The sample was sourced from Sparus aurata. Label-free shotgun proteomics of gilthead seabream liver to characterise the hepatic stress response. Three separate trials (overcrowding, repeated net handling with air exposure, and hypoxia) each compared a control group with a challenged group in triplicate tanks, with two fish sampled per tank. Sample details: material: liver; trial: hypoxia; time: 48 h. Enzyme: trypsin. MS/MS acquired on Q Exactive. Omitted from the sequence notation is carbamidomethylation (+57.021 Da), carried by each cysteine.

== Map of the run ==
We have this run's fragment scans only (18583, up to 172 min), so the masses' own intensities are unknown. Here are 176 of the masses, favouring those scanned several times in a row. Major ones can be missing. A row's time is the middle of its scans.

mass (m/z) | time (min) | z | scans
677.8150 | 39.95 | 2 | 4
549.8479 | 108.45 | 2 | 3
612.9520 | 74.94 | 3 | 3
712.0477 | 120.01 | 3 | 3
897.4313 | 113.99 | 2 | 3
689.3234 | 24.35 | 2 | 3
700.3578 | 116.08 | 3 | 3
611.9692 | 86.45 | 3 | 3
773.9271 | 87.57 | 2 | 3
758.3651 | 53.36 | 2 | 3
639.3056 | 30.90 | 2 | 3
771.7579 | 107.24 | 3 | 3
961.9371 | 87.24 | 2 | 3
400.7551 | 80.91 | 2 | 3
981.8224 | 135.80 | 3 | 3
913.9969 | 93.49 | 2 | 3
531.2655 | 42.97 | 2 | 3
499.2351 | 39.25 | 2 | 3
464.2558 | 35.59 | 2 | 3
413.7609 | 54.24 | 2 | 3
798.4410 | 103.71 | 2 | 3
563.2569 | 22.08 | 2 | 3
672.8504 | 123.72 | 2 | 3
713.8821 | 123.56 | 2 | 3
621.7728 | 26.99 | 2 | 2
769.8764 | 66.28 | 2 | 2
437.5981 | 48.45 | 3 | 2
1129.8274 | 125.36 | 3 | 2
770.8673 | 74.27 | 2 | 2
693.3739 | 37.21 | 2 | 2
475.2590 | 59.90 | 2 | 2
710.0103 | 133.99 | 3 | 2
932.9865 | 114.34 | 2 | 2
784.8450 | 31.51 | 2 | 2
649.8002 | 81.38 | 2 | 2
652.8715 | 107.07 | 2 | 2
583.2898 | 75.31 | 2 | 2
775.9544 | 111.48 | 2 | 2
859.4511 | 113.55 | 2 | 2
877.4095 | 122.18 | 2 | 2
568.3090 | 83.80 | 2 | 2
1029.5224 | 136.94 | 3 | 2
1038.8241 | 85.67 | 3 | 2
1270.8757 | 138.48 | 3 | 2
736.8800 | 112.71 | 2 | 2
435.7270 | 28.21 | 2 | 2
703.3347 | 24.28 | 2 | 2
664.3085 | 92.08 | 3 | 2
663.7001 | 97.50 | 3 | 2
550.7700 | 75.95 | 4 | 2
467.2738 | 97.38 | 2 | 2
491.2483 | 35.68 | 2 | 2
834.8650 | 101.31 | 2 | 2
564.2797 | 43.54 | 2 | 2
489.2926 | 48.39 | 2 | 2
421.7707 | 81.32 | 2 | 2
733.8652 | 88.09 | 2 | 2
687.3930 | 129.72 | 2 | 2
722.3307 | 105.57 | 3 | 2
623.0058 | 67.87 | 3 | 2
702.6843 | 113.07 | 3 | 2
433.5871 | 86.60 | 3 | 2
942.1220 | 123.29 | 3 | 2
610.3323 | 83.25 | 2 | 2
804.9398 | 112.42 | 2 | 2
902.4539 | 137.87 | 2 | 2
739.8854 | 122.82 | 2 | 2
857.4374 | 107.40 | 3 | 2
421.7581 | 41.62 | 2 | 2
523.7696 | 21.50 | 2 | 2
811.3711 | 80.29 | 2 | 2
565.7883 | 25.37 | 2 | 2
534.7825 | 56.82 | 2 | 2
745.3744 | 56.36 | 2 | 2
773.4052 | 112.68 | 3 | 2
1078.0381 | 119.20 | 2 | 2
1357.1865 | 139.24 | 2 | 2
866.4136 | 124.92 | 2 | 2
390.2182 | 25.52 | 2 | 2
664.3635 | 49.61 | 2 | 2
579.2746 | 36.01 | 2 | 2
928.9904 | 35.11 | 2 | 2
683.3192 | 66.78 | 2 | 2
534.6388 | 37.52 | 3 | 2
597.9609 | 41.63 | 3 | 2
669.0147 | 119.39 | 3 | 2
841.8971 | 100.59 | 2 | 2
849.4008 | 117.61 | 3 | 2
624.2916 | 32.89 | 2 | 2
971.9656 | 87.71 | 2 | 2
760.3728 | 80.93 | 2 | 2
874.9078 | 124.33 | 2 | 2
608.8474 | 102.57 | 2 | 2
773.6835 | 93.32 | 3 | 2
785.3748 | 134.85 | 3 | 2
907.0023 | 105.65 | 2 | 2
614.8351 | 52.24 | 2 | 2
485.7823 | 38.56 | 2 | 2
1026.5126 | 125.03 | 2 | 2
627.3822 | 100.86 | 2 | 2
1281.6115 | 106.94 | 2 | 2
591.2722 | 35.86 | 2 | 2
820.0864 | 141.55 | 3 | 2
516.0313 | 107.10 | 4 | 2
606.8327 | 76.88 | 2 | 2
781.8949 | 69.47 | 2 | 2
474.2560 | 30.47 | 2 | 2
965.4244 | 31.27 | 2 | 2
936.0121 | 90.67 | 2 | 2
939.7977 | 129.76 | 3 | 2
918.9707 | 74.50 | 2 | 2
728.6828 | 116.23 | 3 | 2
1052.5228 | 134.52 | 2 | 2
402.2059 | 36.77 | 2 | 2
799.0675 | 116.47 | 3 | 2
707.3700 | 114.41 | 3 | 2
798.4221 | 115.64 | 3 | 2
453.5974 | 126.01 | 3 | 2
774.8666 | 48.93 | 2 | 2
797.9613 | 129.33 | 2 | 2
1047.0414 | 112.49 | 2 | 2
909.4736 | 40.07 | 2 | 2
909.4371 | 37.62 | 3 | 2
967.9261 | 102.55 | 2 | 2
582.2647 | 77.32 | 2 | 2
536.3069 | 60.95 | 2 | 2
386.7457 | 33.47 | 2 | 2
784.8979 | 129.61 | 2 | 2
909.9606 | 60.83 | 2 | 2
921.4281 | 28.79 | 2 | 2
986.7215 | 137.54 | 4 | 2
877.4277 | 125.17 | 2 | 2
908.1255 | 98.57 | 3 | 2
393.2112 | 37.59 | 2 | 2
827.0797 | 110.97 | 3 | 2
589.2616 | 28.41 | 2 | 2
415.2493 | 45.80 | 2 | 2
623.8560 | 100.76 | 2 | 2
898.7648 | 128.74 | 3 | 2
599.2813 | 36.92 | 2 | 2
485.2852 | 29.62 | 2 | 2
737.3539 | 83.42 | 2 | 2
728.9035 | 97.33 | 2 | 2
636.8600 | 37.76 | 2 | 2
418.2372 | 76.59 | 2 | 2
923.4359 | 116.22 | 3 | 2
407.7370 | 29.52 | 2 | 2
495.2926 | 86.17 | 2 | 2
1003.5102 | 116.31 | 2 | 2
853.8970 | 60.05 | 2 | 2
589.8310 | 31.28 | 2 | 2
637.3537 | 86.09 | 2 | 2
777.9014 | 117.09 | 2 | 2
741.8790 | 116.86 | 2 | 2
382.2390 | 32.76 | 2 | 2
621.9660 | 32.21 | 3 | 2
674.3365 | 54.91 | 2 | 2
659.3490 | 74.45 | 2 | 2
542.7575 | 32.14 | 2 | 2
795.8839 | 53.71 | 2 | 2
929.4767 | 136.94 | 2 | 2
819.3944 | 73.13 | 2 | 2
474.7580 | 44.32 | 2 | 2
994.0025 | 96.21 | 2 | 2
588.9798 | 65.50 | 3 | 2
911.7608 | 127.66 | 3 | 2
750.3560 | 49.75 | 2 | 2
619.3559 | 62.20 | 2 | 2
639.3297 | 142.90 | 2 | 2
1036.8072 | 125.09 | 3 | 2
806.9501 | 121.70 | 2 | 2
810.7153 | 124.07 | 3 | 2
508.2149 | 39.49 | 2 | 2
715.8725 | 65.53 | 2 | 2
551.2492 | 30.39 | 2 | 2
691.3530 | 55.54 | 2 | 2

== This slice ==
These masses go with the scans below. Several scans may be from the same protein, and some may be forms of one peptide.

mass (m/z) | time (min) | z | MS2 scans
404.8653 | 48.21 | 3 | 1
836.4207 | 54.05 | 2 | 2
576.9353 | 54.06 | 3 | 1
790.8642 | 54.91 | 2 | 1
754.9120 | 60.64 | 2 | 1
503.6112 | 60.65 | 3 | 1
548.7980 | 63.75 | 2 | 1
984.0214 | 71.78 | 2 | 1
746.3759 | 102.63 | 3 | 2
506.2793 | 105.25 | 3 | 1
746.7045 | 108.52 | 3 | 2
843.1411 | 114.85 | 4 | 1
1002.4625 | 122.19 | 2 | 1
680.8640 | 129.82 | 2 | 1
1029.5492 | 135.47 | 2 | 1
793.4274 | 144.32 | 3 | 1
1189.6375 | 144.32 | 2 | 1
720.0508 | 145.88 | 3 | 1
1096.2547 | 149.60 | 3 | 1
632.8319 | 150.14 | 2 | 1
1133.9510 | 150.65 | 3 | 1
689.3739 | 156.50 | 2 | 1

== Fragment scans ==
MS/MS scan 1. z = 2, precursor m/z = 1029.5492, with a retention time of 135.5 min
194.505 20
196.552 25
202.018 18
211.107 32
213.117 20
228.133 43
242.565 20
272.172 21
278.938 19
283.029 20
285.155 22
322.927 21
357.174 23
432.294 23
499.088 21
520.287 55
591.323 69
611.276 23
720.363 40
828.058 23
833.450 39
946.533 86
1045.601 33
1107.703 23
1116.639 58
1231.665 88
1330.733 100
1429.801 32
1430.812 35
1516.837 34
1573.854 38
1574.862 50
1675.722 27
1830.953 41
Proposed peptide: VQEQGSVVDAVILEAPFTR
Confidence in the match: 0.99
What each peak is: b2-NH3 at 211.107; b2 at 228.133; b3 at 357.174; y4 at 520.287; y5 at 591.323; b6-H2O at 611.276; y6 at 720.363; y7 at 833.450; y8 at 946.533; y9 at 1045.601; y10 at 1116.639; y11 at 1231.665; y12 at 1330.733; y13 at 1429.801; y13+i at 1430.812; y14 at 1516.837; y15 at 1573.854; y15+i at 1574.862; y17 at 1830.953

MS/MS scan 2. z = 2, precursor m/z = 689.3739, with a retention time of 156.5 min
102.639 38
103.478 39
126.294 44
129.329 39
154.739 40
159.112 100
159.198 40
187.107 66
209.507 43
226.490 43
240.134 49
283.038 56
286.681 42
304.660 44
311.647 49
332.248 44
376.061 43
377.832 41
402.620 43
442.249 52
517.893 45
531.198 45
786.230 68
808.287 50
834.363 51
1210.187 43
Proposed peptide: VSAFQDWILSVL
Confidence in the match: 0.60
Other contenders: another sequence or form, 0.40
What each peak is: a2 at 159.112; b2 at 187.107; b3-H2O at 240.134; b7 at 834.363

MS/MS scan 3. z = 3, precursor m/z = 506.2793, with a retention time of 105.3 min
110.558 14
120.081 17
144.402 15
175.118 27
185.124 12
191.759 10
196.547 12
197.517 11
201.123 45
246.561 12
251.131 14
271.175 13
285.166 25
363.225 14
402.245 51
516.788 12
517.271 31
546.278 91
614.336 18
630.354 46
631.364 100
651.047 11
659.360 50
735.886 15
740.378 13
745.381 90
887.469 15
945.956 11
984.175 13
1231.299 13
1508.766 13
Proposed peptide: RQFNLLDIDNLR
Confidence in the match: 0.99
What each peak is: imm(F) at 120.081; y1 at 175.118; y2-NH3 at 271.175; b2 at 285.166; y3 at 402.245; y4 at 517.271; b4 at 546.278; y5 at 630.354; a5 at 631.364; b5 at 659.360; y6 at 745.381; b7 at 887.469

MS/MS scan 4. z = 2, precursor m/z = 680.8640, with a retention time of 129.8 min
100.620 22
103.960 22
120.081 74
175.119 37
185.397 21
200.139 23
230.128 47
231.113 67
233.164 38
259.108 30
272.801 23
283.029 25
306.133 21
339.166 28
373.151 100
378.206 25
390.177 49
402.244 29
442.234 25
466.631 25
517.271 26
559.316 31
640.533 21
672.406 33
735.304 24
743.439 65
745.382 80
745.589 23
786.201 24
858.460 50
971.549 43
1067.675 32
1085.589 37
Against scan 3, this peptide measures about 156.10 Da lighter. The peaks in common include scan 3's y1, y3, y4 and y6. Shifted by that mass: scan 3's b4 to 390.177 (b3 here).
Proposed peptide: QFNLLDIDNLR
Confidence in the match: 0.99
What each peak is: imm(F) at 120.081; y1 at 175.119; b2-NH3 at 259.108; b3-NH3 at 373.151; b3 at 390.177; y3 at 402.244; y4 at 517.271; y6 at 745.382; y7 at 858.460; y8 at 971.549; y9 at 1085.589

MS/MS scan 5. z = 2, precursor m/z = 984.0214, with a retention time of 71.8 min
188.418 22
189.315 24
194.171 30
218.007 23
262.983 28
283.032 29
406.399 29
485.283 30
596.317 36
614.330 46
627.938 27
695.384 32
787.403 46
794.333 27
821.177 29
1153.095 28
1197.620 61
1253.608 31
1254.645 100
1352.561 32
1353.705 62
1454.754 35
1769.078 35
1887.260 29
Proposed peptide: YVIHTVGPIAQGGVGDVER
Confidence in the match: 0.60
Other contenders: another sequence or form, 0.40
What each peak is: b5-H2O at 596.317; b5 at 614.330; b6-H2O at 695.384; y16-H2O(2+) at 787.403; y12 at 1197.620; y13 at 1254.645; y14 at 1353.705; y15 at 1454.754

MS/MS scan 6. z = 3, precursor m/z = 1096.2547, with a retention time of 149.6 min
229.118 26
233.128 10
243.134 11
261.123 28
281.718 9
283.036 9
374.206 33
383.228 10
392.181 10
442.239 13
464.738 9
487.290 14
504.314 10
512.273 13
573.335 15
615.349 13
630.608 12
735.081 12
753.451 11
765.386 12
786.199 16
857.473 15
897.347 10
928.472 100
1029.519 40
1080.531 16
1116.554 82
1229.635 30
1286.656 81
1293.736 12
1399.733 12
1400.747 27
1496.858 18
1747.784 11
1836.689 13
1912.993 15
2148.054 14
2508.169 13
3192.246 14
Proposed peptide: DIYPYLIQELKPTLAELGISTPEELGIDR
Confidence in the match: 0.90
What each peak is: b2 at 229.118; int. YP-CO at 233.128; int. EL at 243.134; int. YP at 261.123; int. IYP at 374.206; int. PTLA at 383.228; b3 at 392.181; y4-H2O at 442.239; y8(2+) at 464.738; int. PYLI at 487.290; int. PTLAE at 512.273; y5 at 573.335; int. PYLIQ at 615.349; b6 at 765.386; y8 at 928.472; y9 at 1029.519; y10 at 1116.554; y11 at 1229.635; y12 at 1286.656; y13 at 1399.733

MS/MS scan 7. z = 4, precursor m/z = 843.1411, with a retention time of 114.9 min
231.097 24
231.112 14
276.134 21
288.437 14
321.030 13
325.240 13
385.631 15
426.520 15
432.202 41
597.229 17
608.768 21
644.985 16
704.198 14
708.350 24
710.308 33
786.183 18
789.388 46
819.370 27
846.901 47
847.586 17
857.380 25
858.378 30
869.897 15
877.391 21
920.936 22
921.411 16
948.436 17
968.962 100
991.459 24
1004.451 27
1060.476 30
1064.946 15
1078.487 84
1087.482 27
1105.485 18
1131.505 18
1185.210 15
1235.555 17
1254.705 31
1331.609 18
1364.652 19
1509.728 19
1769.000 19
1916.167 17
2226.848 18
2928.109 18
Proposed peptide: LDHNTEFFTEAQPFN(+0.98)GRPNSMQVYIPCR
Confidence in the match: 0.90
What each peak is: y3 at 432.202; b10-H2O(2+) at 608.768; y5 at 708.350; b6 at 710.308; y13(2+) at 789.388; y14(2+) at 846.901; b7 at 857.380; y16(2+) at 968.962; b8 at 1004.451; b9-H2O at 1087.482; b9 at 1105.485; b23(2+) at 1331.609; y11 at 1364.652

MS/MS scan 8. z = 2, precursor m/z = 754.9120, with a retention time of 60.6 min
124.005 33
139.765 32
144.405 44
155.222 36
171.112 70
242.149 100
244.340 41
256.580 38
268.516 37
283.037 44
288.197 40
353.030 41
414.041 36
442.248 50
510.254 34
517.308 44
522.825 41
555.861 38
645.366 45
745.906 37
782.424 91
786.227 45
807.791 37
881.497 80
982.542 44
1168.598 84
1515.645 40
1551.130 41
Proposed peptide: LGAVDATVHQVVSGR
Confidence in the match: 0.99
What each peak is: b2 at 171.112; b3 at 242.149; y5 at 517.308; y6 at 645.366; prec-H2O(2+) at 745.906; y7 at 782.424; y8 at 881.497; y9 at 982.542; y11 at 1168.598

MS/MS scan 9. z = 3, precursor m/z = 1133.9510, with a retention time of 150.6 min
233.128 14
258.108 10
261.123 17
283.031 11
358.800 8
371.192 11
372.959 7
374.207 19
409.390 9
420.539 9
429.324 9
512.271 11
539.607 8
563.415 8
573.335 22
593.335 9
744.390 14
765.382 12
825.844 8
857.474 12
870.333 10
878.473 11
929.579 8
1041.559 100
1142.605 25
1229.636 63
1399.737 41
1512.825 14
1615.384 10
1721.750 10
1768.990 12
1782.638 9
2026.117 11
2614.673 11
Compared with scan 6, this peptide measures about 113.09 Da heavier. The peaks in common include that scan's b6. Shifted by that mass: scan 6's y8 to 1041.559 (y9 here), y9 to 1142.605 (y10 here), y10 to 1229.636 (y11 here), y12 to 1399.737 (y13 here), y13 to 1512.825 (y14 here).
Proposed peptide: DIYPYLIQELKPTLAELGISTPEELGIDRL
Confidence in the match: 0.90
What each peak is: int. YP-CO at 233.128; int. QE at 258.108; int. YP at 261.123; int. IQE at 371.192; int. IYP at 374.207; int. PTLAE at 512.271; y5 at 573.335; int. PYLIQE at 744.390; b6 at 765.382; b7 at 878.473; y9 at 1041.559; y10 at 1142.605; y11 at 1229.636; y13 at 1399.737; y14 at 1512.825

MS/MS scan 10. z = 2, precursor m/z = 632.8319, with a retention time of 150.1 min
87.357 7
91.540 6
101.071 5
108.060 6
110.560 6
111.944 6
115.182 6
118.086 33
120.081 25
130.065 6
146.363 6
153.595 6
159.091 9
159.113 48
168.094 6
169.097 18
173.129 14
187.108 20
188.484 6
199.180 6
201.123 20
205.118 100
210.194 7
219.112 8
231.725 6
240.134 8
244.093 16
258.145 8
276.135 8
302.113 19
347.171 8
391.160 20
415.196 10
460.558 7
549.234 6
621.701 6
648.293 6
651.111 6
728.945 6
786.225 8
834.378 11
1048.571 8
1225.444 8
Proposed peptide: VSAFQDWILSV
Confidence in the match: 0.99
What each peak is: imm(Q) at 101.071; y1 at 118.086; imm(F) at 120.081; imm(W) at 159.091; a2 at 159.113; b2-H2O at 169.097; int. LS-CO at 173.129; b2 at 187.108; int. LS at 201.123; y2 at 205.118; int. AF at 219.112; b3-H2O at 240.134; int. QD at 244.093; b3 at 258.145; int. FQ at 276.135; int. DW at 302.113; int. AFQ at 347.171; int. FQD at 391.160; int. DWI at 415.196; b6 at 648.293; b7 at 834.378

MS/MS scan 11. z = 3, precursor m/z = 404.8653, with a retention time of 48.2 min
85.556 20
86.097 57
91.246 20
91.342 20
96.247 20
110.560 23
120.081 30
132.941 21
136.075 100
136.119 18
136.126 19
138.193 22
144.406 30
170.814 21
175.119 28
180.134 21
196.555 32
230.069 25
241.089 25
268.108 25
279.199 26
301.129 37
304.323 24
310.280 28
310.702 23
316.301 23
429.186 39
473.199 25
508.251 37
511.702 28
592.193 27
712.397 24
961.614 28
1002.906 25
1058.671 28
Proposed peptide: YHQLYAFDR
Confidence in the match: 0.95
What each peak is: imm(L/I) at 86.097; imm(F) at 120.081; imm(Y) at 136.075; y1 at 175.119; b2 at 301.129; b3 at 429.186; y4 at 508.251

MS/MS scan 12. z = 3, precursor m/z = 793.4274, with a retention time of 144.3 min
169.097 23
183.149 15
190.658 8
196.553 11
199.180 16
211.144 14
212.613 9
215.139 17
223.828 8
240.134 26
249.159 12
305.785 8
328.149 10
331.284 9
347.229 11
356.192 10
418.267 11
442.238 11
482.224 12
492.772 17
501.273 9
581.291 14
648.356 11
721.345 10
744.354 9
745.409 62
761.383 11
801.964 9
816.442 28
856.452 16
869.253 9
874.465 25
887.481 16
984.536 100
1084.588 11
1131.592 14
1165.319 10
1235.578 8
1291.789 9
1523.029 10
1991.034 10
Proposed peptide: ELYLQNLPLYFPAAPTEATVK
Confidence in the match: 0.99
What each peak is: int. PA at 169.097; int. LP-CO at 183.149; int. LP at 211.144; a2 at 215.139; int. PAA at 240.134; int. PTE at 328.149; y3 at 347.229; int. LQN at 356.192; y4 at 418.267; y10(2+) at 492.772; b4-H2O at 501.273; y6 at 648.356; b6-NH3 at 744.354; y7 at 745.409; b6 at 761.383; y8 at 816.442; b7-H2O at 856.452; b7 at 874.465; y9 at 887.481; y10 at 984.536; y11 at 1131.592

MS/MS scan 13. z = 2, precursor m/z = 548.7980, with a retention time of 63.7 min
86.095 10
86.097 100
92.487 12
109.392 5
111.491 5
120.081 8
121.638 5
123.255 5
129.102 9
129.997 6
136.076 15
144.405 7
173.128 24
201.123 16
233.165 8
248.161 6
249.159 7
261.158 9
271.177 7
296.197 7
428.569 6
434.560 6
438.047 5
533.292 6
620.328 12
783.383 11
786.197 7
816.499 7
Proposed peptide: ISLYSGDITK
Confidence in the match: 0.99
What each peak is: imm(L/I) at 86.097; y1-H2O at 129.102; imm(Y) at 136.076; a2 at 173.128; b2 at 201.123; y2 at 248.161; b3-H2O at 296.197; y5 at 533.292; y6 at 620.328; y7 at 783.383

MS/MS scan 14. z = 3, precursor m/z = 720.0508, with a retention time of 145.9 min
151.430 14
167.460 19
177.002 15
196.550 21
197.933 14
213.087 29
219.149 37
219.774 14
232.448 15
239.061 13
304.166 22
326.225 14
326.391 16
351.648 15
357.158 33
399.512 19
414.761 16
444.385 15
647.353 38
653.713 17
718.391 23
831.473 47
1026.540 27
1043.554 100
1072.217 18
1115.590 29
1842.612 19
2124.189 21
Proposed peptide: FVGLGTLPMQAPDLAVLEMR
Confidence in the match: 0.90
What each peak is: int. PD at 213.087; a2 at 219.149; b3 at 304.166; int. PMQ at 357.158; y5 at 647.353; y6 at 718.391; y7 at 831.473; b10-H2O at 1026.540; y9 at 1043.554; b11 at 1115.590

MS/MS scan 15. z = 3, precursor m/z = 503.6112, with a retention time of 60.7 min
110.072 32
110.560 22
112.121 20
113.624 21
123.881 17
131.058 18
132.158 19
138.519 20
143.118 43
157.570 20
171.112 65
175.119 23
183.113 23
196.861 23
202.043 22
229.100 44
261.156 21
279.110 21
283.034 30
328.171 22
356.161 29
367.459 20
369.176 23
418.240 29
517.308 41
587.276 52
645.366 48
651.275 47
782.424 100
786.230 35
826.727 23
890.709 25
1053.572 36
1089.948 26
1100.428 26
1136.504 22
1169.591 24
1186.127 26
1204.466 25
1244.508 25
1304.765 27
The same neutral mass as scan 8, at another charge and at about the same time. Recurring here: scan 8's b2, y5, y6 and y7.
Proposed peptide: LGAVDATVHQVVSGR
Confidence in the match: 0.99
What each peak is: imm(H) at 110.072; a2 at 143.118; b2 at 171.112; y1 at 175.119; y4 at 418.240; y5 at 517.308; y6 at 645.366; y7 at 782.424; y10 at 1053.572

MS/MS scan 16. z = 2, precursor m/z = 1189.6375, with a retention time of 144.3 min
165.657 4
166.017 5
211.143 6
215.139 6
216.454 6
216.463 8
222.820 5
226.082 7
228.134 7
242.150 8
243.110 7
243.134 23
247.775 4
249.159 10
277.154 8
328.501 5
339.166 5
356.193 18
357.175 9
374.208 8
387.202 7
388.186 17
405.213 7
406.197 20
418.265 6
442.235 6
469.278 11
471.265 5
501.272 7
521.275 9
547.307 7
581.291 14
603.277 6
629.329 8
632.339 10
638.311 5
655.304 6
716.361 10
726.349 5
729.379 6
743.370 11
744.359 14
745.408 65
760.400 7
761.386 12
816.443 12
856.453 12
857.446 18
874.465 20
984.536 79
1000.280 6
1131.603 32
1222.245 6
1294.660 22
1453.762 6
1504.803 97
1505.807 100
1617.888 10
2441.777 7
Same neutral mass as scan 12, in a different charge state and at about the same time. Recurring here: scan 12's b6, b7, y4, y7, y8, y10 and y11.
Proposed peptide: ELYLQNLPLYFPAAPTEATVK
Confidence in the match: 0.99
What each peak is: int. LP at 211.143; a2 at 215.139; int. NL at 228.134; int. LQ at 242.150; int. QN at 243.110; b2 at 243.134; int. LY-CO at 249.159; int. LY at 277.154; int. LQN at 356.193; int. PLY at 374.208; int. FPAA at 387.202; b3-H2O at 388.186; int. YLQ at 405.213; b3 at 406.197; y4 at 418.265; int. LQNL at 469.278; b4-H2O at 501.272; int. PLYF at 521.275; y5 at 547.307; b5-H2O at 629.329; b6-H2O at 743.370; b6-NH3 at 744.359; y7 at 745.408; b6 at 761.386; y8 at 816.443; b7-H2O at 856.453; b7-NH3 at 857.446; b7 at 874.465; y10 at 984.536; y11 at 1131.603; y12 at 1294.660; y14 at 1504.803; y14+i at 1505.807; y15 at 1617.888

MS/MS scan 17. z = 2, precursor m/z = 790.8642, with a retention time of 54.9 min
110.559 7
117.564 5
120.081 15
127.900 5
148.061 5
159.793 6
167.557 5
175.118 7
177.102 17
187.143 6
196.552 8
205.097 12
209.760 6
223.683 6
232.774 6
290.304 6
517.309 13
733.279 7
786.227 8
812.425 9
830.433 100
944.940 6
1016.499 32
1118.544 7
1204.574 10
Proposed peptide: GFGDSTGEPSEAGLTR
Confidence in the match: 0.90
What each peak is: imm(F) at 120.081; y1 at 175.118; a2 at 177.102; b2 at 205.097; y5 at 517.309; b8-H2O at 733.279; y8-H2O at 812.425; y8 at 830.433; y10 at 1016.499; y12 at 1204.574

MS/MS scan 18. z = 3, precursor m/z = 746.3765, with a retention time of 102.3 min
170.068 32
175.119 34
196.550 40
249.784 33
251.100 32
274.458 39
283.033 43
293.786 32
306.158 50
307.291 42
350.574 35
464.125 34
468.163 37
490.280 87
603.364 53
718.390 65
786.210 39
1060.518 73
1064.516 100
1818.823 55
Proposed peptide: ITVHPGWTGDLGNGNDIAIMR
Confidence in the match: 0.90
What each peak is: y1 at 175.119; y2 at 306.158; y4 at 490.280; y5 at 603.364; y6 at 718.390; y10 at 1060.518; b10 at 1064.516

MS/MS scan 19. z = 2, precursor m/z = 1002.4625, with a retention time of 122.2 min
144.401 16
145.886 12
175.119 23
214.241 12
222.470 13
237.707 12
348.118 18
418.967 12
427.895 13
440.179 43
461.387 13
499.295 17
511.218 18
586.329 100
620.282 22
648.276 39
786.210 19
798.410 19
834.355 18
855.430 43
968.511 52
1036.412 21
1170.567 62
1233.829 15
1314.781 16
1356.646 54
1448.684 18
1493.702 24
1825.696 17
Proposed peptide: (+27.99)-TYFAHWSDLGPDSPQVR
Confidence in the match: 0.90
What each peak is: y1 at 175.119; b3 at 440.179; y4 at 499.295; b4 at 511.218; y5 at 586.329; a5 at 620.282; b5 at 648.276; y7 at 798.410; b6 at 834.355; y8 at 855.430; y9 at 968.511; b8 at 1036.412; y11 at 1170.567; y12 at 1356.646; y13 at 1493.702

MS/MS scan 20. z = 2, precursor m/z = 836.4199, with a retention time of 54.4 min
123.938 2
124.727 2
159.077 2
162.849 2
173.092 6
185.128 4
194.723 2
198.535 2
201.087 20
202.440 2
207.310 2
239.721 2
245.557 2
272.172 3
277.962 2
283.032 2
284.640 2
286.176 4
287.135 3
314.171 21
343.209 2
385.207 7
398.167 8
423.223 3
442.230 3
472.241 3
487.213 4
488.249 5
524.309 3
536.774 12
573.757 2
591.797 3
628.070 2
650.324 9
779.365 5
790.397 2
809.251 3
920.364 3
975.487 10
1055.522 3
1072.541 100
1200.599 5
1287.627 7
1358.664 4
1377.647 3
Proposed peptide: AEIASQPPVEGSYAPR
Confidence in the match: 0.99
What each peak is: int. AS at 159.077; a2 at 173.092; int. IA at 185.128; b2 at 201.087; y2 at 272.172; a3 at 286.176; int. ASQ at 287.135; b3 at 314.171; y3 at 343.209; b4 at 385.207; int. PPVE at 423.223; b5 at 472.241; y9(2+) at 488.249; y10(2+) at 536.774; y11-H2O(2+) at 591.797; y6 at 650.324; y7 at 779.365; y9 at 975.487; y10-NH3 at 1055.522; y10 at 1072.541; y11 at 1200.599; y12 at 1287.627; y13 at 1358.664

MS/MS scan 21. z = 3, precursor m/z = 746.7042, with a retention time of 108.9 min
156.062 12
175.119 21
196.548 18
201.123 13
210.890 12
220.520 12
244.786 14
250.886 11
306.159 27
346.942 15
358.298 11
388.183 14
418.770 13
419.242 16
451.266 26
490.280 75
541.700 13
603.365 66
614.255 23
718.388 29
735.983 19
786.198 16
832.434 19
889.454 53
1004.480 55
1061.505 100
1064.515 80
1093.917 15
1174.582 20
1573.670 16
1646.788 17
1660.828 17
Compared with scan 18, the neutral mass is about 0.98 Da heavier. Shared peaks include scan 18's b10, y1, y2, y4, y5 and y6. Shifted by that mass: that scan's y10 to 1061.505.
Proposed peptide: ITVHPGWTGDLGN(+0.98)GNDIAIMR
Confidence in the match: 0.99
What each peak is: y1 at 175.119; int. TV at 201.123; y2 at 306.159; y3 at 419.242; b4 at 451.266; y4 at 490.280; y5 at 603.365; int. PGWTGD at 614.255; y6 at 718.388; y7 at 832.434; y8 at 889.454; y9 at 1004.480; y10 at 1061.505; b10 at 1064.515; y11 at 1174.582

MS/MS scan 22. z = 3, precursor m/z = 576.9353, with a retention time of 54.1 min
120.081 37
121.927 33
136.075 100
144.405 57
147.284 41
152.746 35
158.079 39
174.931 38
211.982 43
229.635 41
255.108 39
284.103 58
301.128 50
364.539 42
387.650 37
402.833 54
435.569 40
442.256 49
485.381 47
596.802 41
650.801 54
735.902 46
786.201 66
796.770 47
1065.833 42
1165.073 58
Proposed peptide: YHQLYAFDRDMNR
Confidence in the match: 0.60
Other contenders: another sequence or form, 0.40
What each peak is: imm(F) at 120.081; imm(Y) at 136.075; b2 at 301.128; y10(2+) at 650.801

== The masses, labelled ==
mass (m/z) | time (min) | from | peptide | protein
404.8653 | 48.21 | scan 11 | YHQLYAFDR | GBE1
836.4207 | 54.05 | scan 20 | AEIASQPPVEGSYAPR | SND1
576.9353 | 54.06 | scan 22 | YHQLYAFDRDMNR (uncertain) | GBE1, if the peptide is right
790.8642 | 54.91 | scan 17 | GFGDSTGEPSEAGLTR | AB hydrolase-1 domain-containing protein (A0A671WL38)
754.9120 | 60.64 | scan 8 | LGAVDATVHQVVSGR | PDIA6
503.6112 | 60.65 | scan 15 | LGAVDATVHQVVSGR | PDIA6
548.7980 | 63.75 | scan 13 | ISLYSGDITK | MACROD1
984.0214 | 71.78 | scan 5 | YVIHTVGPIAQGGVGDVER (uncertain) | MACROD1, if the peptide is right
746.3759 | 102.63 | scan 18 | ITVHPGWTGDLGNGNDIAIMR | Elastase-1-like (A0A671XNM8)
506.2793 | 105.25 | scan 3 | RQFNLLDIDNLR | GBE1
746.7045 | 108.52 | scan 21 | ITVHPGWTGDLGN(+0.98)GNDIAIMR | Elastase-1-like (A0A671XNM8)
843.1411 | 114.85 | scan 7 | LDHNTEFFTEAQPFN(+0.98)GRPNSMQVYIPCR | GBE1
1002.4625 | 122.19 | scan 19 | (+27.99)-TYFAHWSDLGPDSPQVR | Alpha-2 globin (Q19LH2)
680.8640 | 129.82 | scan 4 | QFNLLDIDNLR | GBE1
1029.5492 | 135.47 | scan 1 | VQEQGSVVDAVILEAPFTR | AB hydrolase-1 domain-containing protein (A0A671WL38)
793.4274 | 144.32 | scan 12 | ELYLQNLPLYFPAAPTEATVK | MACROD1
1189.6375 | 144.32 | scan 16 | ELYLQNLPLYFPAAPTEATVK | MACROD1
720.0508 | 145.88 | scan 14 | FVGLGTLPMQAPDLAVLEMR | ACMSD
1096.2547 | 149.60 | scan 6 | DIYPYLIQELKPTLAELGISTPEELGIDR | Cytochrome c oxidase subunit 5A, mitochondrial (A0A671XY11)
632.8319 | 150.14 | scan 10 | VSAFQDWILSV | Elastase-1-like (A0A671XNM8)
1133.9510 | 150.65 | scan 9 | DIYPYLIQELKPTLAELGISTPEELGIDRL | Cytochrome c oxidase subunit 5A, mitochondrial (A0A671XY11)
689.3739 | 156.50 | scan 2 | VSAFQDWILSVL (uncertain) | Elastase-1-like (A0A671XNM8), if the peptide is right

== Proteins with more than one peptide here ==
- Scans 1 and 17: 2 peptides of AB hydrolase-1 domain-containing protein (A0A671WL38). These scans cover residues 58-73 and 110-128 of its 247 residues.
- Scans 3, 4, 7 and 11: 4 peptides of 1,4-alpha-glucan branching enzyme (GBE1, A0A671V463). These scans cover residues 550-570 and 648-675 of its 689 residues. Scan 22 may belong here too.
- Scans 6 and 9: 2 peptides of Cytochrome c oxidase subunit 5A, mitochondrial (LOC115579772, A0A671XY11). These scans cover residues 119-148 of its 148 residues.
- Scans 10, 18 and 21: 2 peptides of Elastase-1-like (LOC115570425, A0A671XNM8). These scans cover residues 120-140 and 268-278 of its 279 residues. Scan 2 may belong here too.
- Scans 12, 13 and 16: 2 peptides of Mono-ADP ribosylhydrolase 1 (MACROD1, A0A671X1P6). These scans cover residues 189-198 and 347-367 of its 370 residues. Scan 5 may belong here too.